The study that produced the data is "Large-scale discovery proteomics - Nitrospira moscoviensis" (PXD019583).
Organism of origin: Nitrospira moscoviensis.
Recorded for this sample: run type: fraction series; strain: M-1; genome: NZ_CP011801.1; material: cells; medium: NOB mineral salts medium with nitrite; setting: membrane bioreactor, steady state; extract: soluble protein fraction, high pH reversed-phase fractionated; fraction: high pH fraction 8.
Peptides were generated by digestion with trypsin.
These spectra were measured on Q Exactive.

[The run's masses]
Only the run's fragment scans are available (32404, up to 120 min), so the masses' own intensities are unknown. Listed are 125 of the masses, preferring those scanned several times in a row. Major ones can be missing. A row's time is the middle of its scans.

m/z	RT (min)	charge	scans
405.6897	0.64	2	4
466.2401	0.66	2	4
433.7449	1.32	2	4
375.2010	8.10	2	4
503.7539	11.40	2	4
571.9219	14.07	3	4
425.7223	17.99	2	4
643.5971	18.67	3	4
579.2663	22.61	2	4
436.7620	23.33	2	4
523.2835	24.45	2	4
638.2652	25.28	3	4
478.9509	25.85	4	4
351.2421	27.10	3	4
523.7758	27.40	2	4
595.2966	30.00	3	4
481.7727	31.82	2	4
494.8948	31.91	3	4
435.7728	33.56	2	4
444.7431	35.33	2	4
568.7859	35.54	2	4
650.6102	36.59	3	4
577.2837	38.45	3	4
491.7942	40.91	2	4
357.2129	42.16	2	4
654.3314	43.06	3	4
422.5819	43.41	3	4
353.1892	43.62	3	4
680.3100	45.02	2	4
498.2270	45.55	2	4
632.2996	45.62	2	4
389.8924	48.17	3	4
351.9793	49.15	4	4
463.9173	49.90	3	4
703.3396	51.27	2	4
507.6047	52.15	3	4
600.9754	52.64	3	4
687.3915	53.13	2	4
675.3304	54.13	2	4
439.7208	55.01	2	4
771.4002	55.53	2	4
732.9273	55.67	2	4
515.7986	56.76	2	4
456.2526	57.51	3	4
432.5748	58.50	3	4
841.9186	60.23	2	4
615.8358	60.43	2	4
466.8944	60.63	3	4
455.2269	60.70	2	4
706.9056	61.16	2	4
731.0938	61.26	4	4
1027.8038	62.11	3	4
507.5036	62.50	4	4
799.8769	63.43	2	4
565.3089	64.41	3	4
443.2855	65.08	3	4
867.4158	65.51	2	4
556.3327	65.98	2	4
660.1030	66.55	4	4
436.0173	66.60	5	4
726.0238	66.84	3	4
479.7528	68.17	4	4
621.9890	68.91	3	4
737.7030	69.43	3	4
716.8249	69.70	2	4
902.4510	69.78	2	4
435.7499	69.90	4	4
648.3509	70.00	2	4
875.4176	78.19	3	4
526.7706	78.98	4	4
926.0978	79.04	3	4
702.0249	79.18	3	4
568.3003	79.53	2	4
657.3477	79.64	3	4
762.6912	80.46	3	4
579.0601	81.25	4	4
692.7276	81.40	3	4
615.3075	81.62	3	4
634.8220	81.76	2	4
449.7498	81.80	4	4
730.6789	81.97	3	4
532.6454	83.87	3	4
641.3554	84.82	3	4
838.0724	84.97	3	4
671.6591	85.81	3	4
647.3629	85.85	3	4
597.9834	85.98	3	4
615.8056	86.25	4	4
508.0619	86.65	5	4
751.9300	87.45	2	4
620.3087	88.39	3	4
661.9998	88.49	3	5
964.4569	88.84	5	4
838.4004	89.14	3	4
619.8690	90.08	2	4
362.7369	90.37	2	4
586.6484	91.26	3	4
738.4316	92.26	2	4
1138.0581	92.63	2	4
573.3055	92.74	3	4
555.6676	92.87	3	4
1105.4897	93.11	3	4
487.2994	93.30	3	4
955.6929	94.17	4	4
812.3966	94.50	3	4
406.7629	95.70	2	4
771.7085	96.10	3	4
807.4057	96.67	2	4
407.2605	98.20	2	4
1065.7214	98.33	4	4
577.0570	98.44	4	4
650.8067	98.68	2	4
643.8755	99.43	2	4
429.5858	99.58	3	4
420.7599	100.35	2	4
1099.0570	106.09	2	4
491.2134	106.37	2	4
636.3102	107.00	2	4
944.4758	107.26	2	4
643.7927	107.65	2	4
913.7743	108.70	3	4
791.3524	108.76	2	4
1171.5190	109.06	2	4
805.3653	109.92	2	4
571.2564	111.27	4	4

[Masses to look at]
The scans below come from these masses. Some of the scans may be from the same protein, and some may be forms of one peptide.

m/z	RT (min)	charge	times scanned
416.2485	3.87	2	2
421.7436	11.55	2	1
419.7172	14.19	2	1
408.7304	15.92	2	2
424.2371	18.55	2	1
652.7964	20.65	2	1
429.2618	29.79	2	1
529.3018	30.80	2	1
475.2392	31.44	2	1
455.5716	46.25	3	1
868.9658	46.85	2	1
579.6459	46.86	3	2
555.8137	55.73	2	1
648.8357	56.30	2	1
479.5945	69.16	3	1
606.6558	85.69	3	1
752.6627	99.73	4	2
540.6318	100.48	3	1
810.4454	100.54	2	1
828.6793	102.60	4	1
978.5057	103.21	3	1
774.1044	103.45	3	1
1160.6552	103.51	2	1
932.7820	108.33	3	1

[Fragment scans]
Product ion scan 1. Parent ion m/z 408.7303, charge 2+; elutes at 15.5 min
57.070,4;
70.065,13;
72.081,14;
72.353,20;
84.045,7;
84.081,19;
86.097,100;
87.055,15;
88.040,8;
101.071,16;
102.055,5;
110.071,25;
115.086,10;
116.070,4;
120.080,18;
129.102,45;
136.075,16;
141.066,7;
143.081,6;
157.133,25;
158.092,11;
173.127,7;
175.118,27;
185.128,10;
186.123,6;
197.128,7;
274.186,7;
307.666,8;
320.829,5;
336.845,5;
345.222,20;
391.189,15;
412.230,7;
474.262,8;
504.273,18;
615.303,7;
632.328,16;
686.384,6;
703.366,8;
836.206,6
Proposed peptide: LAQLSER - 0.99
Peak assignments: y1 = 175.118, y3 = 391.189, y4 = 504.273, y5 = 632.328, y6 = 703.366, b2 = 185.128, y1-17 = 158.092, y5-17 = 615.303, y5-18(2+) = 307.666, a2 = 157.133, immonium E-18 = 84.045, immonium L/I = 86.097, immonium Q = 101.071, immonium E = 102.055

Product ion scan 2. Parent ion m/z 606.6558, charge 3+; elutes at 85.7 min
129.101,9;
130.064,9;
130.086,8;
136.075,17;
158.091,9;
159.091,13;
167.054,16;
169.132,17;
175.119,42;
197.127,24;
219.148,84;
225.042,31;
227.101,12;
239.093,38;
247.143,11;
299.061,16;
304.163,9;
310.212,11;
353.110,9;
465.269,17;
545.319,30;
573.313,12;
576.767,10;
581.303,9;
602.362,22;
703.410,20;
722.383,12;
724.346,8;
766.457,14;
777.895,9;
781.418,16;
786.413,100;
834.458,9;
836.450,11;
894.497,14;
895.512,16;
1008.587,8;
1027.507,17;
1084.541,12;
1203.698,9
Proposed peptide: FVGAQTLGDRLDAWLR - 0.90
Peak assignments: y1 = 175.119, y4 = 545.319, y7(2+) = 465.269, y12(2+) = 722.383, y14(2+) = 786.413, b2 = 247.143, b3 = 304.163, y1-17 = 158.091, y9-17 = 1084.541, y14-17(2+) = 777.895, a2 = 219.148, immonium W = 159.091

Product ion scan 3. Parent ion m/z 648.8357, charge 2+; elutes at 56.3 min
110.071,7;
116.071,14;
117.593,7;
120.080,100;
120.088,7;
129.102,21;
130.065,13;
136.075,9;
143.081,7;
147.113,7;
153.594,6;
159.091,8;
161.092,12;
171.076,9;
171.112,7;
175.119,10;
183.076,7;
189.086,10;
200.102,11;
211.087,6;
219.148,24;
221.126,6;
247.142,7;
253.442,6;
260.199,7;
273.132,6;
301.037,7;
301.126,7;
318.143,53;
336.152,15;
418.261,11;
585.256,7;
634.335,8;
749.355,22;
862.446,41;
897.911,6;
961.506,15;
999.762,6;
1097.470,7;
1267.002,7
Proposed peptide: STFVIDTDGTLK - 0.99
Peak assignments: y1 = 147.113, y2 = 260.199, y4 = 418.261, y6 = 634.335, y7 = 749.355, y8 = 862.446, y9 = 961.506, b2 = 189.086, b3 = 336.152, y1-18 = 129.102, b2-18 = 171.076, b3-18 = 318.143, a2 = 161.092, int(FV-28) = 219.148, int(FV) = 247.142, immonium F = 120.080

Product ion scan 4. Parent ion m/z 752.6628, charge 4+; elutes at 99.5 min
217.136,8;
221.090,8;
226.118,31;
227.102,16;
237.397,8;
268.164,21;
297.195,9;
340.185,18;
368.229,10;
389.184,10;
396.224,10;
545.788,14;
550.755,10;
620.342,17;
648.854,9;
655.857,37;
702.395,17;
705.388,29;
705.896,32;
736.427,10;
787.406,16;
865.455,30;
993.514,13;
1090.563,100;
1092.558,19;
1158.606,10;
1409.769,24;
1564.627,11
Proposed peptide: ATHSYKVPEIIAVPVAAGLPQYLEWVR - 0.90
Peak assignments: y5 = 702.395, y6 = 865.455, y7 = 993.514, y8 = 1090.563, y8(2+) = 545.788, b7 = 787.406, b11(2+) = 620.342, b12(2+) = 655.857, b13 = 1409.769, b13(2+) = 705.388, int(PQ) = 226.118, int(PE) = 227.102, int(AVP) = 268.164, int(PEI) = 340.185, int(PQY) = 389.184, int(GLPQ) = 396.224, b13(2+)+i = 705.896

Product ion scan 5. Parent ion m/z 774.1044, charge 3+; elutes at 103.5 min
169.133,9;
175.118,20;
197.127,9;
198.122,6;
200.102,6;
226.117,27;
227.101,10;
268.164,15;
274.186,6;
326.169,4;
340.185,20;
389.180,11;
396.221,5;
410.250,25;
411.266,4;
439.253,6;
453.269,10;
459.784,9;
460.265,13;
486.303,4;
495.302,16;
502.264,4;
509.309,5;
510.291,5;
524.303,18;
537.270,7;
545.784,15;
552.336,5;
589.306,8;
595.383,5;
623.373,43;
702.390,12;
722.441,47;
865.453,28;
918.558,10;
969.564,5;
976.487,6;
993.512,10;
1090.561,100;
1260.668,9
Against scan 4, the neutral mass is about 687.33 Da lighter. The peaks in common include that scan's y5, y6, y7, y8 and y8(2+). Moved by the same mass: that scan's b13 to 722.441 (b7 here).
Proposed peptide: VPEIIAVPVAAGLPQYLEWVR - 0.99
Peak assignments: y1 = 175.118, y2 = 274.186, y3 = 460.265, y4 = 589.306, y5 = 702.390, y6 = 865.453, y7 = 993.512, y8 = 1090.561, y8(2+) = 545.784, y10 = 1260.668, b2 = 197.127, b3 = 326.169, b4 = 439.253, b5 = 552.336, b6 = 623.373, b7 = 722.441, b9 = 918.558, y7-17 = 976.487, y8-17(2+) = 537.270, a2 = 169.133, int(PQ-28) = 198.122, int(AAG) = 200.102, int(PQ) = 226.117, int(PE) = 227.101, int(AVP) = 268.164, int(PEI) = 340.185, int(PQY) = 389.180, int(GLPQ) = 396.221, int(PEII) = 453.269, int(LPQY) = 502.264, int(PVAAGL) = 509.309, int(PEIIA) = 524.303

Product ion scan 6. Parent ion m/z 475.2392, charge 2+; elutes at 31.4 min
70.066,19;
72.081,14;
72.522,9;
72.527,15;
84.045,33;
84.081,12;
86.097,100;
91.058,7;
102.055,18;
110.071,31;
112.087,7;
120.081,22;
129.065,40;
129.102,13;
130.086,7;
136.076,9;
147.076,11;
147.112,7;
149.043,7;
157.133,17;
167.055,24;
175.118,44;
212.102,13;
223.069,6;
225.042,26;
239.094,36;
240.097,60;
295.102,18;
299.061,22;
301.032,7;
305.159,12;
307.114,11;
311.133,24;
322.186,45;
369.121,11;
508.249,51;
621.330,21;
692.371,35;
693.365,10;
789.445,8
Proposed peptide: EQALGEFR - 0.99
Peak assignments: y1 = 175.118, y2 = 322.186, y4 = 508.249, y5 = 621.330, y6 = 692.371, y2-17 = 305.159, b2-18 = 240.097, b3-18 = 311.133, a1 = 102.055, immonium E-18 = 84.045, immonium L/I = 86.097, immonium R-17 = 112.087, immonium F = 120.081

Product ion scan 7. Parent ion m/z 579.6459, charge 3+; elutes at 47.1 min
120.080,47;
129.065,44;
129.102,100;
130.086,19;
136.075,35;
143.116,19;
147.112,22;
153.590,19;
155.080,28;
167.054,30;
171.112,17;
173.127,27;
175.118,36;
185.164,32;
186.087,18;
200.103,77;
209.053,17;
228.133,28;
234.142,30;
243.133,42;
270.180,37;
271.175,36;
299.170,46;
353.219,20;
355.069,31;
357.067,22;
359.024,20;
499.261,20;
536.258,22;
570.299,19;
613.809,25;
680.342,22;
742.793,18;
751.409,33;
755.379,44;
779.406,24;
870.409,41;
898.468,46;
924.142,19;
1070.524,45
Proposed peptide: AGAVVLGVSLDGQASHQK - 0.99
Peak assignments: y1 = 147.112, y4 = 499.261, y5 = 570.299, y7 = 755.379, y8 = 870.409, y10 = 1070.524, y12(2+) = 613.809, b2 = 129.065, b3 = 200.103, b4 = 299.170, y1-18 = 129.102, y1-17 = 130.086, y6-18 = 680.342, a4 = 271.175, int(GAV) = 228.133, int(AVV) = 270.180

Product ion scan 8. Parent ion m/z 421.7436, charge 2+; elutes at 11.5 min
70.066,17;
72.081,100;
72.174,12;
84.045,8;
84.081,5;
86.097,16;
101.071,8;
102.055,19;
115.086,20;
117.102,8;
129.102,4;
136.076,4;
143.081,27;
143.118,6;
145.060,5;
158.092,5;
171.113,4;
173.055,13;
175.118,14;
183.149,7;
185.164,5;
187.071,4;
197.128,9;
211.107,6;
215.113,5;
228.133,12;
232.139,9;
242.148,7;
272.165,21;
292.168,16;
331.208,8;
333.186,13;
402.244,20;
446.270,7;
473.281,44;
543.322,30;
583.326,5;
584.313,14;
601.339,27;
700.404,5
Proposed peptide: AAVQAAVGR - 0.99
Peak assignments: y1 = 175.118, y2 = 232.139, y3 = 331.208, y4 = 402.244, y5 = 473.281, y6 = 601.339, y7 = 700.404, b2 = 143.081, b3 = 242.148, y1-17 = 158.092, y2-17 = 215.113, y6-17 = 584.313, a2 = 115.086, int(AV-28) = 143.118, int(AV) = 171.113, int(VQ) = 228.133, immonium V = 72.081, immonium Q-17 = 84.045, immonium Q = 101.071

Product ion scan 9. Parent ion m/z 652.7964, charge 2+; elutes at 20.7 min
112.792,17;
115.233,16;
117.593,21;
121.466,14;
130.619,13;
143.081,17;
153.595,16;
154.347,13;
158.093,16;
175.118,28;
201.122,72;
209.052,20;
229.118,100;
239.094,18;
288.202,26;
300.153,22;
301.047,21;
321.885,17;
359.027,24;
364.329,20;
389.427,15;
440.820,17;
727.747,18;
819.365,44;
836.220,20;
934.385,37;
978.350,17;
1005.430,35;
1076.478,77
Proposed peptide: VEAADC(cam)QNEIR - 0.99
Peak assignments: y1 = 175.118, y2 = 288.202, y6 = 819.365, y8 = 1005.430, y9 = 1076.478, b2 = 229.118, b3 = 300.153, y1-17 = 158.093, a2 = 201.122, int(AA) = 143.081

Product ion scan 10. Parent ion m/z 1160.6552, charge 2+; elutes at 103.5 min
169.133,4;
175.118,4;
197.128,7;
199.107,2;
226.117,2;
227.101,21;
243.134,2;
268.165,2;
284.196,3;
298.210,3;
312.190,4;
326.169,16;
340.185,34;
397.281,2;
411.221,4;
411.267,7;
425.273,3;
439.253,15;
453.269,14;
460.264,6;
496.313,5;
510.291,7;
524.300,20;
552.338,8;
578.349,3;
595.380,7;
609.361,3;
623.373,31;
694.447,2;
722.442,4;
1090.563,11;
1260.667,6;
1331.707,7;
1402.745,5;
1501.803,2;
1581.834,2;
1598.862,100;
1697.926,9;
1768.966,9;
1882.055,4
The same neutral mass as scan 5, in a different charge state and at about the same time. Recurring here: scan 5's b4, b5, b6, b7, y1, y3, y8 and y10.
Proposed peptide: VPEIIAVPVAAGLPQYLEWVR - 0.99
Peak assignments: y1 = 175.118, y3 = 460.264, y8 = 1090.563, y10 = 1260.667, y11 = 1331.707, y12 = 1402.745, y13 = 1501.803, y14 = 1598.862, y15 = 1697.926, y16 = 1768.966, y17 = 1882.055, b2 = 197.128, b3 = 326.169, b4 = 439.253, b5 = 552.338, b6 = 623.373, b7 = 722.442, y14-17 = 1581.834, a2 = 169.133, a6 = 595.380, a7 = 694.447, int(PE-28) = 199.107, int(PQ) = 226.117, int(PE) = 227.101, int(EI) = 243.134, int(AVP) = 268.165, int(IAV) = 284.196, int(IIA) = 298.210, int(PEI) = 340.185, int(IIAV) = 397.281, int(PEII) = 453.269

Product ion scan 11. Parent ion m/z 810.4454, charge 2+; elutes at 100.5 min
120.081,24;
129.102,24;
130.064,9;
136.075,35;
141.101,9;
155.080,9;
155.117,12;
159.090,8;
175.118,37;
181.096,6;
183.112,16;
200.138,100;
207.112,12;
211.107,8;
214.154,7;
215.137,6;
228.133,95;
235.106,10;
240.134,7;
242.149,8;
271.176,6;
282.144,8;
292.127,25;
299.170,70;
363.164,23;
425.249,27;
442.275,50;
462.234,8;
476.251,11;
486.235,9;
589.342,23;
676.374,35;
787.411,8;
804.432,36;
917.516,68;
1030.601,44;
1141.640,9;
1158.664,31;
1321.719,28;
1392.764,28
Proposed peptide: NIAYQILQSFPGLR - 0.99
Peak assignments: y1 = 175.118, y4 = 442.275, y5 = 589.342, y6 = 676.374, y7 = 804.432, y8 = 917.516, y9 = 1030.601, y10 = 1158.664, y11 = 1321.719, y12 = 1392.764, b2 = 228.133, b3 = 299.170, b4 = 462.234, y4-17 = 425.249, y7-17 = 787.411, y10-17 = 1141.640, b2-17 = 211.107, b3-17 = 282.144, a2 = 200.138, a3 = 271.176, int(PG) = 155.080, int(AY-28) = 207.112, int(QI-28) = 214.154, int(AY) = 235.106, int(QI) = 242.149, int(YQ) = 292.127, int(AYQ) = 363.164, int(IAYQ) = 476.251, immonium F = 120.081, immonium Y = 136.075

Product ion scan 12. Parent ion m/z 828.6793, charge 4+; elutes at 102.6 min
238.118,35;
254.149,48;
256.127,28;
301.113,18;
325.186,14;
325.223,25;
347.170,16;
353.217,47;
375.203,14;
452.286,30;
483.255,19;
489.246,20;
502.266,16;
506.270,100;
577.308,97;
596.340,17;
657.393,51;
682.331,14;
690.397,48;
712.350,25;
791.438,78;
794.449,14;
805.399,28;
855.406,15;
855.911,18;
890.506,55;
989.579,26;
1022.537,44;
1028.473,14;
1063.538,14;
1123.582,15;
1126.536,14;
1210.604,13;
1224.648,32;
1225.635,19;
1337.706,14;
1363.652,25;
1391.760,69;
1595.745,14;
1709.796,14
Proposed peptide: AQFPSESHLLEGLGENPLPASFVVTLAPSFR at M+1 - 0.90
Peak assignments: y4 = 506.270, y5 = 577.308, y6 = 690.397, y7 = 791.438, y8 = 890.506, y9 = 989.579, y13 = 1391.760, b3 = 347.170, b16 = 1709.796, b16(2+) = 855.406, y4-17 = 489.246, int(PAS-18) = 238.118, int(PAS) = 256.127, int(GEN) = 301.113, int(NPL) = 325.186, int(PASFV) = 502.266, b16(2+)+i = 855.911

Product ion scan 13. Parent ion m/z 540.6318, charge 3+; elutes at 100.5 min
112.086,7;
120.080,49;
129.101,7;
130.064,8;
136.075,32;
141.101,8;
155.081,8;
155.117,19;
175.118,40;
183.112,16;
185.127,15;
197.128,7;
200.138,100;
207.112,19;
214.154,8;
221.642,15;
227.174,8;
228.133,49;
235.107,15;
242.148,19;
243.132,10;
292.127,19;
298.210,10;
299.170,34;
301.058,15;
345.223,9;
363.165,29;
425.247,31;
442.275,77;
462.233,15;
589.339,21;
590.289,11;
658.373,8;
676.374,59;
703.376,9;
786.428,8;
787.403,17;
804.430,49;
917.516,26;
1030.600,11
The same neutral mass as scan 11, at another charge and at about the same time. Recurring here: scan 11's b4, y1, y4, y5, y6, y7, y8 and y9.
Proposed peptide: NIAYQILQSFPGLR - 0.99
Peak assignments: y1 = 175.118, y3 = 345.223, y4 = 442.275, y4(2+) = 221.642, y5 = 589.339, y6 = 676.374, y7 = 804.430, y8 = 917.516, y9 = 1030.600, b2 = 228.133, b3 = 299.170, b4 = 462.233, b5 = 590.289, b6 = 703.376, y4-17 = 425.247, y7-18 = 786.428, y7-17 = 787.403, a2 = 200.138, int(PG) = 155.081, int(IA) = 185.127, int(AY-28) = 207.112, int(QI-28) = 214.154, int(IL) = 227.174, int(AY) = 235.107, int(QI) = 242.148, int(YQ) = 292.127, int(AYQ) = 363.165, immonium R-17 = 112.086, immonium F = 120.080, immonium Y = 136.075

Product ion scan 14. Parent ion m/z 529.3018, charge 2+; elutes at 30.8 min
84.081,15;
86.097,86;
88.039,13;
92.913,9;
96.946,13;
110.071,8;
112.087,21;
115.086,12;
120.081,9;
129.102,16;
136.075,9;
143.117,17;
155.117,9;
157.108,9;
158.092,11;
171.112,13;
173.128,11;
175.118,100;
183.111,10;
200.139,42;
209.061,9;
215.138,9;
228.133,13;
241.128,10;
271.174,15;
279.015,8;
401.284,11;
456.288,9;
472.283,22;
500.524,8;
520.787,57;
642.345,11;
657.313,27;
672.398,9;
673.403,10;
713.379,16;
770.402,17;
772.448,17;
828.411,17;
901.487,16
Proposed peptide: REEIEILR - 0.99
Peak assignments: y1 = 175.118, y3 = 401.284, y6 = 772.448, y7 = 901.487, b5 = 657.313, b6 = 770.402, y1-18 = 157.108, y1-17 = 158.092, y2-17 = 271.174, prec-17(2+) = 520.787, immonium L/I = 86.097, immonium R-17 = 112.087

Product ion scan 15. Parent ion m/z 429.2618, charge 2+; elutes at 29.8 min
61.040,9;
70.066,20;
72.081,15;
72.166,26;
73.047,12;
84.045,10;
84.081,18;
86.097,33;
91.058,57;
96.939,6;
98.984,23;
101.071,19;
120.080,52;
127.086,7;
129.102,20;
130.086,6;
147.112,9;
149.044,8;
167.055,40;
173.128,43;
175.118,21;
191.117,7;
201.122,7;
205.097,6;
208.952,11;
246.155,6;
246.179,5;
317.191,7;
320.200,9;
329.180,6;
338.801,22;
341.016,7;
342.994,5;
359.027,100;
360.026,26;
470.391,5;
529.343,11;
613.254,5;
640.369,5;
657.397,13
Proposed peptide: SLQVLAAR - 0.99
Peak assignments: y1 = 175.118, y2 = 246.155, y3 = 317.191, y5 = 529.343, y6 = 657.397, b2 = 201.122, b3 = 329.180, y6-17 = 640.369, a2 = 173.128, immonium V = 72.081, immonium Q-17 = 84.045, immonium L/I = 86.097, immonium Q = 101.071

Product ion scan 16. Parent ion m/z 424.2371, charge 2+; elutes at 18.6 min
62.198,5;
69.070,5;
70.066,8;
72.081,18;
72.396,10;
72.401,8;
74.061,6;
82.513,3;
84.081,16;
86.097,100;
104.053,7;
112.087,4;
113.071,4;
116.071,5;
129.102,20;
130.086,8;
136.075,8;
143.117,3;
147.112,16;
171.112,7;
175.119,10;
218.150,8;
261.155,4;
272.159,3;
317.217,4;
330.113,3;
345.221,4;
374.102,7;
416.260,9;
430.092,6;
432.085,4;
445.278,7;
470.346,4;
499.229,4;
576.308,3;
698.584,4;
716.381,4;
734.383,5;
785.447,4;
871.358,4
Proposed peptide: IGTMAGVAK - 0.99
Peak assignments: y1 = 147.112, y2 = 218.150, y3 = 317.217, y5 = 445.278, y8 = 734.383, b2 = 171.112, b3 = 272.159, y1-18 = 129.102, y1-17 = 130.086, a2 = 143.117, immonium V = 72.081, immonium T = 74.061, immonium K-17 = 84.081, immonium L/I = 86.097, immonium M = 104.053

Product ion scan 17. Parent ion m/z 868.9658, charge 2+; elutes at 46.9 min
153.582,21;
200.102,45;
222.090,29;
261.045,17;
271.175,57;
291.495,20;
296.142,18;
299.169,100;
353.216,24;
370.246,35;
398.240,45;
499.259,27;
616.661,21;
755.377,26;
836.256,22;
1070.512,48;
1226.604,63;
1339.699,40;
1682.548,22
Same neutral mass as scan 7, in a different charge state and at about the same time. The peaks in common include scan 7's b3, b4, y4, y7 and y10.
Proposed peptide: AGAVVLGVSLDGQASHQK - 0.90
Peak assignments: y4 = 499.259, y7 = 755.377, y10 = 1070.512, y12 = 1226.604, y13 = 1339.699, b3 = 200.102, b4 = 299.169, b5 = 398.240, a4 = 271.175, a5 = 370.246

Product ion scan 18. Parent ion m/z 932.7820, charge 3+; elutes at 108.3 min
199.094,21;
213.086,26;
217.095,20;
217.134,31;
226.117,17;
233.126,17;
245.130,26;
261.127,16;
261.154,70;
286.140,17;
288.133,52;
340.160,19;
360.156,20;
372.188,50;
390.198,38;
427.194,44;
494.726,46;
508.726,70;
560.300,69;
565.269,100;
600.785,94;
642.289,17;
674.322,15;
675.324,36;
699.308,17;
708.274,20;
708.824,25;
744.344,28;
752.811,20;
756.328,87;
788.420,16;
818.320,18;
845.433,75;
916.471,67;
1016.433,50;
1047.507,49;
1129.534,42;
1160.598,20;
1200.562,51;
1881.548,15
Proposed peptide: no confident match

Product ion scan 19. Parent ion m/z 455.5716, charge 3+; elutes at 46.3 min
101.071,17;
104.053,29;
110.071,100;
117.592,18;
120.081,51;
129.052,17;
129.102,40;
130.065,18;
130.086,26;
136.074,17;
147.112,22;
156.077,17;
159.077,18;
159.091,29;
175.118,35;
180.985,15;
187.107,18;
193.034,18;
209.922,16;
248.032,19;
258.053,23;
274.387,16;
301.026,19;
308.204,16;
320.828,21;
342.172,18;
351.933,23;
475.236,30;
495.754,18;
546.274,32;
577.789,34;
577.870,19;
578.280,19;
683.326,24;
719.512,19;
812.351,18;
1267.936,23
Proposed peptide: LPSALAEHAWGGR - 0.90
Peak assignments: y1 = 175.118, y4 = 475.236, y5 = 546.274, y6 = 683.326, y6(2+) = 342.172, y11(2+) = 577.789, immonium H = 110.071, immonium W = 159.091

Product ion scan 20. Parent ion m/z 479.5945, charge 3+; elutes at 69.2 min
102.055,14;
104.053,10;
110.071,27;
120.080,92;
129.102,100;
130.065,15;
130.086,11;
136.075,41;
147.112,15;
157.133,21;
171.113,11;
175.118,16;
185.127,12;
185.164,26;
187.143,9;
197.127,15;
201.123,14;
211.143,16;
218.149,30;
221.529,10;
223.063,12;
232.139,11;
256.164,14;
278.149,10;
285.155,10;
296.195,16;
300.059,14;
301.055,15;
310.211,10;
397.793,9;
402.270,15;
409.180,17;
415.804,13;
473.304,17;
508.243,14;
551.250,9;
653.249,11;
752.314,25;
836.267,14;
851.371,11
Proposed peptide: VDGHVDEVLAALKA - 0.90
Peak assignments: y2 = 218.149, y4 = 402.270, y5 = 473.304, b4 = 409.180, b5 = 508.243, b7 = 752.314, y2-17 = 201.123, int(LAA) = 256.164, immonium E = 102.055, immonium H = 110.071

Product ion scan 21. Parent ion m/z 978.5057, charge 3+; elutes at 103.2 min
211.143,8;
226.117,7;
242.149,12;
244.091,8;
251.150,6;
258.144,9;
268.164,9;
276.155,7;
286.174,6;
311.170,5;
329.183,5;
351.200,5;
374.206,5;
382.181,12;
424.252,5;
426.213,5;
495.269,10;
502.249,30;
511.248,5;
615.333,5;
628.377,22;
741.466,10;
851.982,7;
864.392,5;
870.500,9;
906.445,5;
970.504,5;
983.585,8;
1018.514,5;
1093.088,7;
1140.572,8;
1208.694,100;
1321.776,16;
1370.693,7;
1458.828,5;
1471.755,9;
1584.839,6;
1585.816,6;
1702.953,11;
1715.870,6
Proposed peptide: MGEGPLYAFYTPFHLPQLEIPLTAAR at M+1 - 0.90
Peak assignments: y6 = 628.377, y8 = 870.500, y9 = 983.585, y11 = 1208.694, y12 = 1321.776, y13 = 1458.828, y15 = 1702.953, y15(2+) = 851.982, y19(2+) = 1093.088, b25-18(2+) = 1370.693, int(PL) = 211.143, int(PQ) = 226.117, int(QL) = 242.149, int(GEG) = 244.091, int(HL) = 251.150, int(GPL) = 268.164, int(LTA) = 286.174, int(PLY) = 374.206, int(PFHL) = 495.269

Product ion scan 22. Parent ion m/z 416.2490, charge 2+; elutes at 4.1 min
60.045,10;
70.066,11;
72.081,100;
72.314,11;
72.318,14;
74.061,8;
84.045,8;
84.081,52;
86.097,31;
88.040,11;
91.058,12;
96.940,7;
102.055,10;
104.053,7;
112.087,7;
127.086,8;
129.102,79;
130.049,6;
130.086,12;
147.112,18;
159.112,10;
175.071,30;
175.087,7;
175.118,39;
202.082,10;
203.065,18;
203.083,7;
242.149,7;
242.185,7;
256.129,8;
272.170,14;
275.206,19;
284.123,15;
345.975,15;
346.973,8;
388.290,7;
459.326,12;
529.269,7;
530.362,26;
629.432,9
Proposed peptide: DSVAAIKK - 0.99
Peak assignments: y1 = 147.112, y2 = 275.206, y3 = 388.290, y4 = 459.326, y5 = 530.362, y6 = 629.432, b2 = 203.065, y1-18 = 129.102, y1-17 = 130.086, b3-18 = 284.123, a1 = 88.040, a2 = 175.071, int(VAA) = 242.149, int(IK) = 242.185, immonium S = 60.045, immonium V = 72.081, immonium K-17 = 84.081, immonium L/I = 86.097

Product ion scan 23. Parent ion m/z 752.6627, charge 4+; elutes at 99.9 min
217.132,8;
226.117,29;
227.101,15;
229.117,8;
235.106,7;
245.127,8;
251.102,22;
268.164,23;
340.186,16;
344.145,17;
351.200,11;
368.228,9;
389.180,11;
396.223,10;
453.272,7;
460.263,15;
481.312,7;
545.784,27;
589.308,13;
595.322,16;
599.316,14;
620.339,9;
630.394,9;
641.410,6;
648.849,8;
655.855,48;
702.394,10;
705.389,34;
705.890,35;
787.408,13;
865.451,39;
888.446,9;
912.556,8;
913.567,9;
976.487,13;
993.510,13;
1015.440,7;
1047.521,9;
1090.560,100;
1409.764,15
The same precursor as scan 4 and at about the same time. The peaks in common include scan 4's b12(2+), b13, b13(2+), y5, y6, y7, y8 and y8(2+).
Proposed peptide: ATHSYKVPEIIAVPVAAGLPQYLEWVR - 0.90
Peak assignments: y3 = 460.263, y4 = 589.308, y5 = 702.394, y6 = 865.451, y7 = 993.510, y8 = 1090.560, y8(2+) = 545.784, b7 = 787.408, b11(2+) = 620.339, b12(2+) = 655.855, b13 = 1409.764, b13(2+) = 705.389, y7-17 = 976.487, int(PQ) = 226.117, int(PE) = 227.101, int(SY) = 251.102, int(AVP) = 268.164, int(PEI) = 340.186, int(PQY) = 389.180, int(GLPQ) = 396.223, int(PEII) = 453.272, b13(2+)+i = 705.890

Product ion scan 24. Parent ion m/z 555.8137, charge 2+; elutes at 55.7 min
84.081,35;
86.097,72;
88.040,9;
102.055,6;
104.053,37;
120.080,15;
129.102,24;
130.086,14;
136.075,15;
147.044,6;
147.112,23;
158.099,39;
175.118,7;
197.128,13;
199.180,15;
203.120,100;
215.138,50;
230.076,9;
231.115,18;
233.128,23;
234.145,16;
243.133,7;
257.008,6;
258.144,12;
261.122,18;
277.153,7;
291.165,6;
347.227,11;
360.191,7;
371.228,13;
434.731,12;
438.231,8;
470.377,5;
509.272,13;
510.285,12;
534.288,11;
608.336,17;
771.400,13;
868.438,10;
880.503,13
Proposed peptide: MVSGILYISK - 0.99
Peak assignments: y1 = 147.112, y2 = 234.145, y3 = 347.227, y4 = 510.285, y8 = 880.503, b2 = 231.115, y1-18 = 129.102, y1-17 = 130.086, a2 = 203.120, int(SGI) = 258.144, int(LY) = 277.153, int(SGIL) = 371.228, immonium K-17 = 84.081, immonium L/I = 86.097, immonium M = 104.053, immonium Y = 136.075

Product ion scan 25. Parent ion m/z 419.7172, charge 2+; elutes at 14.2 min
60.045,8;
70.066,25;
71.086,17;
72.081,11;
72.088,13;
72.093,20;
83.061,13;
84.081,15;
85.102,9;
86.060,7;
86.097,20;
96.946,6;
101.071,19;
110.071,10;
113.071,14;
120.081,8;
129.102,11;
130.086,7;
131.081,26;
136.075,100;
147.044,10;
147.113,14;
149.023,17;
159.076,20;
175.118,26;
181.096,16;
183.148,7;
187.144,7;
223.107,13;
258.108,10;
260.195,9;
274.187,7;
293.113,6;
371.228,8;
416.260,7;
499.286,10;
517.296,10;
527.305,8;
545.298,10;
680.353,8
Proposed peptide: ASYEQIK - 0.99
Peak assignments: y1 = 147.113, y2 = 260.195, y4 = 517.296, y5 = 680.353, b2 = 159.076, y1-18 = 129.102, y1-17 = 130.086, y3-17 = 371.228, y4-18 = 499.286, a2 = 131.081, immonium S = 60.045, immonium K-17 = 84.081, immonium L/I = 86.097, immonium Q = 101.071, immonium Y = 136.075

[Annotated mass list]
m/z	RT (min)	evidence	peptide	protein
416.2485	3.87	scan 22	DSVAAIKK	bcp
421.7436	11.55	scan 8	AAVQAAVGR	Putative site-specific recombinase transmembrane protein (A0A0K2G9Y1)
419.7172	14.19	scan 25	ASYEQIK	Helix-hairpin-helix domain-containing protein (A0A0K2GCG8)
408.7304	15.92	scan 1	LAQLSER	Putative site-specific recombinase transmembrane protein (A0A0K2G9Y1)
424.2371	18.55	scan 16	IGTMAGVAK	Cell division protein FtsX (A0A0K2GH69)
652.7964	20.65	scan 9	VEAADC(cam)QNEIR	Putative site-specific recombinase transmembrane protein (A0A0K2G9Y1)
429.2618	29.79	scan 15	SLQVLAAR	Putative site-specific recombinase transmembrane protein (A0A0K2G9Y1)
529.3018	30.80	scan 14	REEIEILR	Cell division protein FtsX (A0A0K2GH69)
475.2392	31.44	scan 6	EQALGEFR	Cell division protein FtsX (A0A0K2GH69)
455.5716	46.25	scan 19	LPSALAEHAWGGR	Putative site-specific recombinase transmembrane protein (A0A0K2G9Y1)
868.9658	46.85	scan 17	AGAVVLGVSLDGQASHQK	bcp
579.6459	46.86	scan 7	AGAVVLGVSLDGQASHQK	bcp
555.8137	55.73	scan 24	MVSGILYISK	Cell division protein FtsX (A0A0K2GH69)
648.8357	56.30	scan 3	STFVIDTDGTLK	bcp
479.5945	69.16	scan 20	VDGHVDEVLAALKA	bcp
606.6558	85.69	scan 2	FVGAQTLGDRLDAWLR	Putative site-specific recombinase transmembrane protein (A0A0K2G9Y1)
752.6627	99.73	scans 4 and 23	ATHSYKVPEIIAVPVAAGLPQYLEWVR	Divalent-cation tolerance protein CutA (Modular protein) (A0A0K2GHU8)
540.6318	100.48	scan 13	NIAYQILQSFPGLR	Oxidoreductase domain protein (A0A0K2GG17)
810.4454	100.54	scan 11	NIAYQILQSFPGLR	Oxidoreductase domain protein (A0A0K2GG17)
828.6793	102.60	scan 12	AQFPSESHLLEGLGENPLPASFVVTLAPSFR at M+1	Cell division protein FtsX (A0A0K2GH69)
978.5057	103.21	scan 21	MGEGPLYAFYTPFHLPQLEIPLTAAR at M+1	Oxidoreductase domain protein (A0A0K2GG17)
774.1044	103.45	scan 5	VPEIIAVPVAAGLPQYLEWVR	Divalent-cation tolerance protein CutA (Modular protein) (A0A0K2GHU8)
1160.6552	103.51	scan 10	VPEIIAVPVAAGLPQYLEWVR	Divalent-cation tolerance protein CutA (Modular protein) (A0A0K2GHU8)
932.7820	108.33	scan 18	not assigned	-

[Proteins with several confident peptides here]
- Scans 1, 2, 8, 9, 15 and 19: 6 peptides of Putative site-specific recombinase transmembrane protein (NITMOv2_1330, A0A0K2G9Y1). These scans cover residues 48-63, 75-82, 107-115, 244-250, 270-280 and 554-566 of its 714 residues.
- Scans 3, 7, 17, 20 and 22: 4 peptides of thioredoxin-dependent peroxiredoxin (bcp, A0A0K2GAH9). These scans cover residues 56-81, 123-134 and 142-155 of its 155 residues.
- Scans 4, 5, 10 and 23: 2 peptides of Divalent-cation tolerance protein CutA (Modular protein) (NITMOv2_4163, A0A0K2GHU8). These scans cover residues 106-132 of its 140 residues.
- Scans 6, 12, 14, 16 and 24: 5 peptides of Cell division protein FtsX (NITMOv2_3560, A0A0K2GH69). These scans cover residues 84-132, 144-152 and 201-208 of its 299 residues.
- Scans 11, 13 and 21: 2 peptides of Oxidoreductase domain protein (NITMOv2_3407, A0A0K2GG17). These scans cover residues 31-44 and 298-323 of its 426 residues.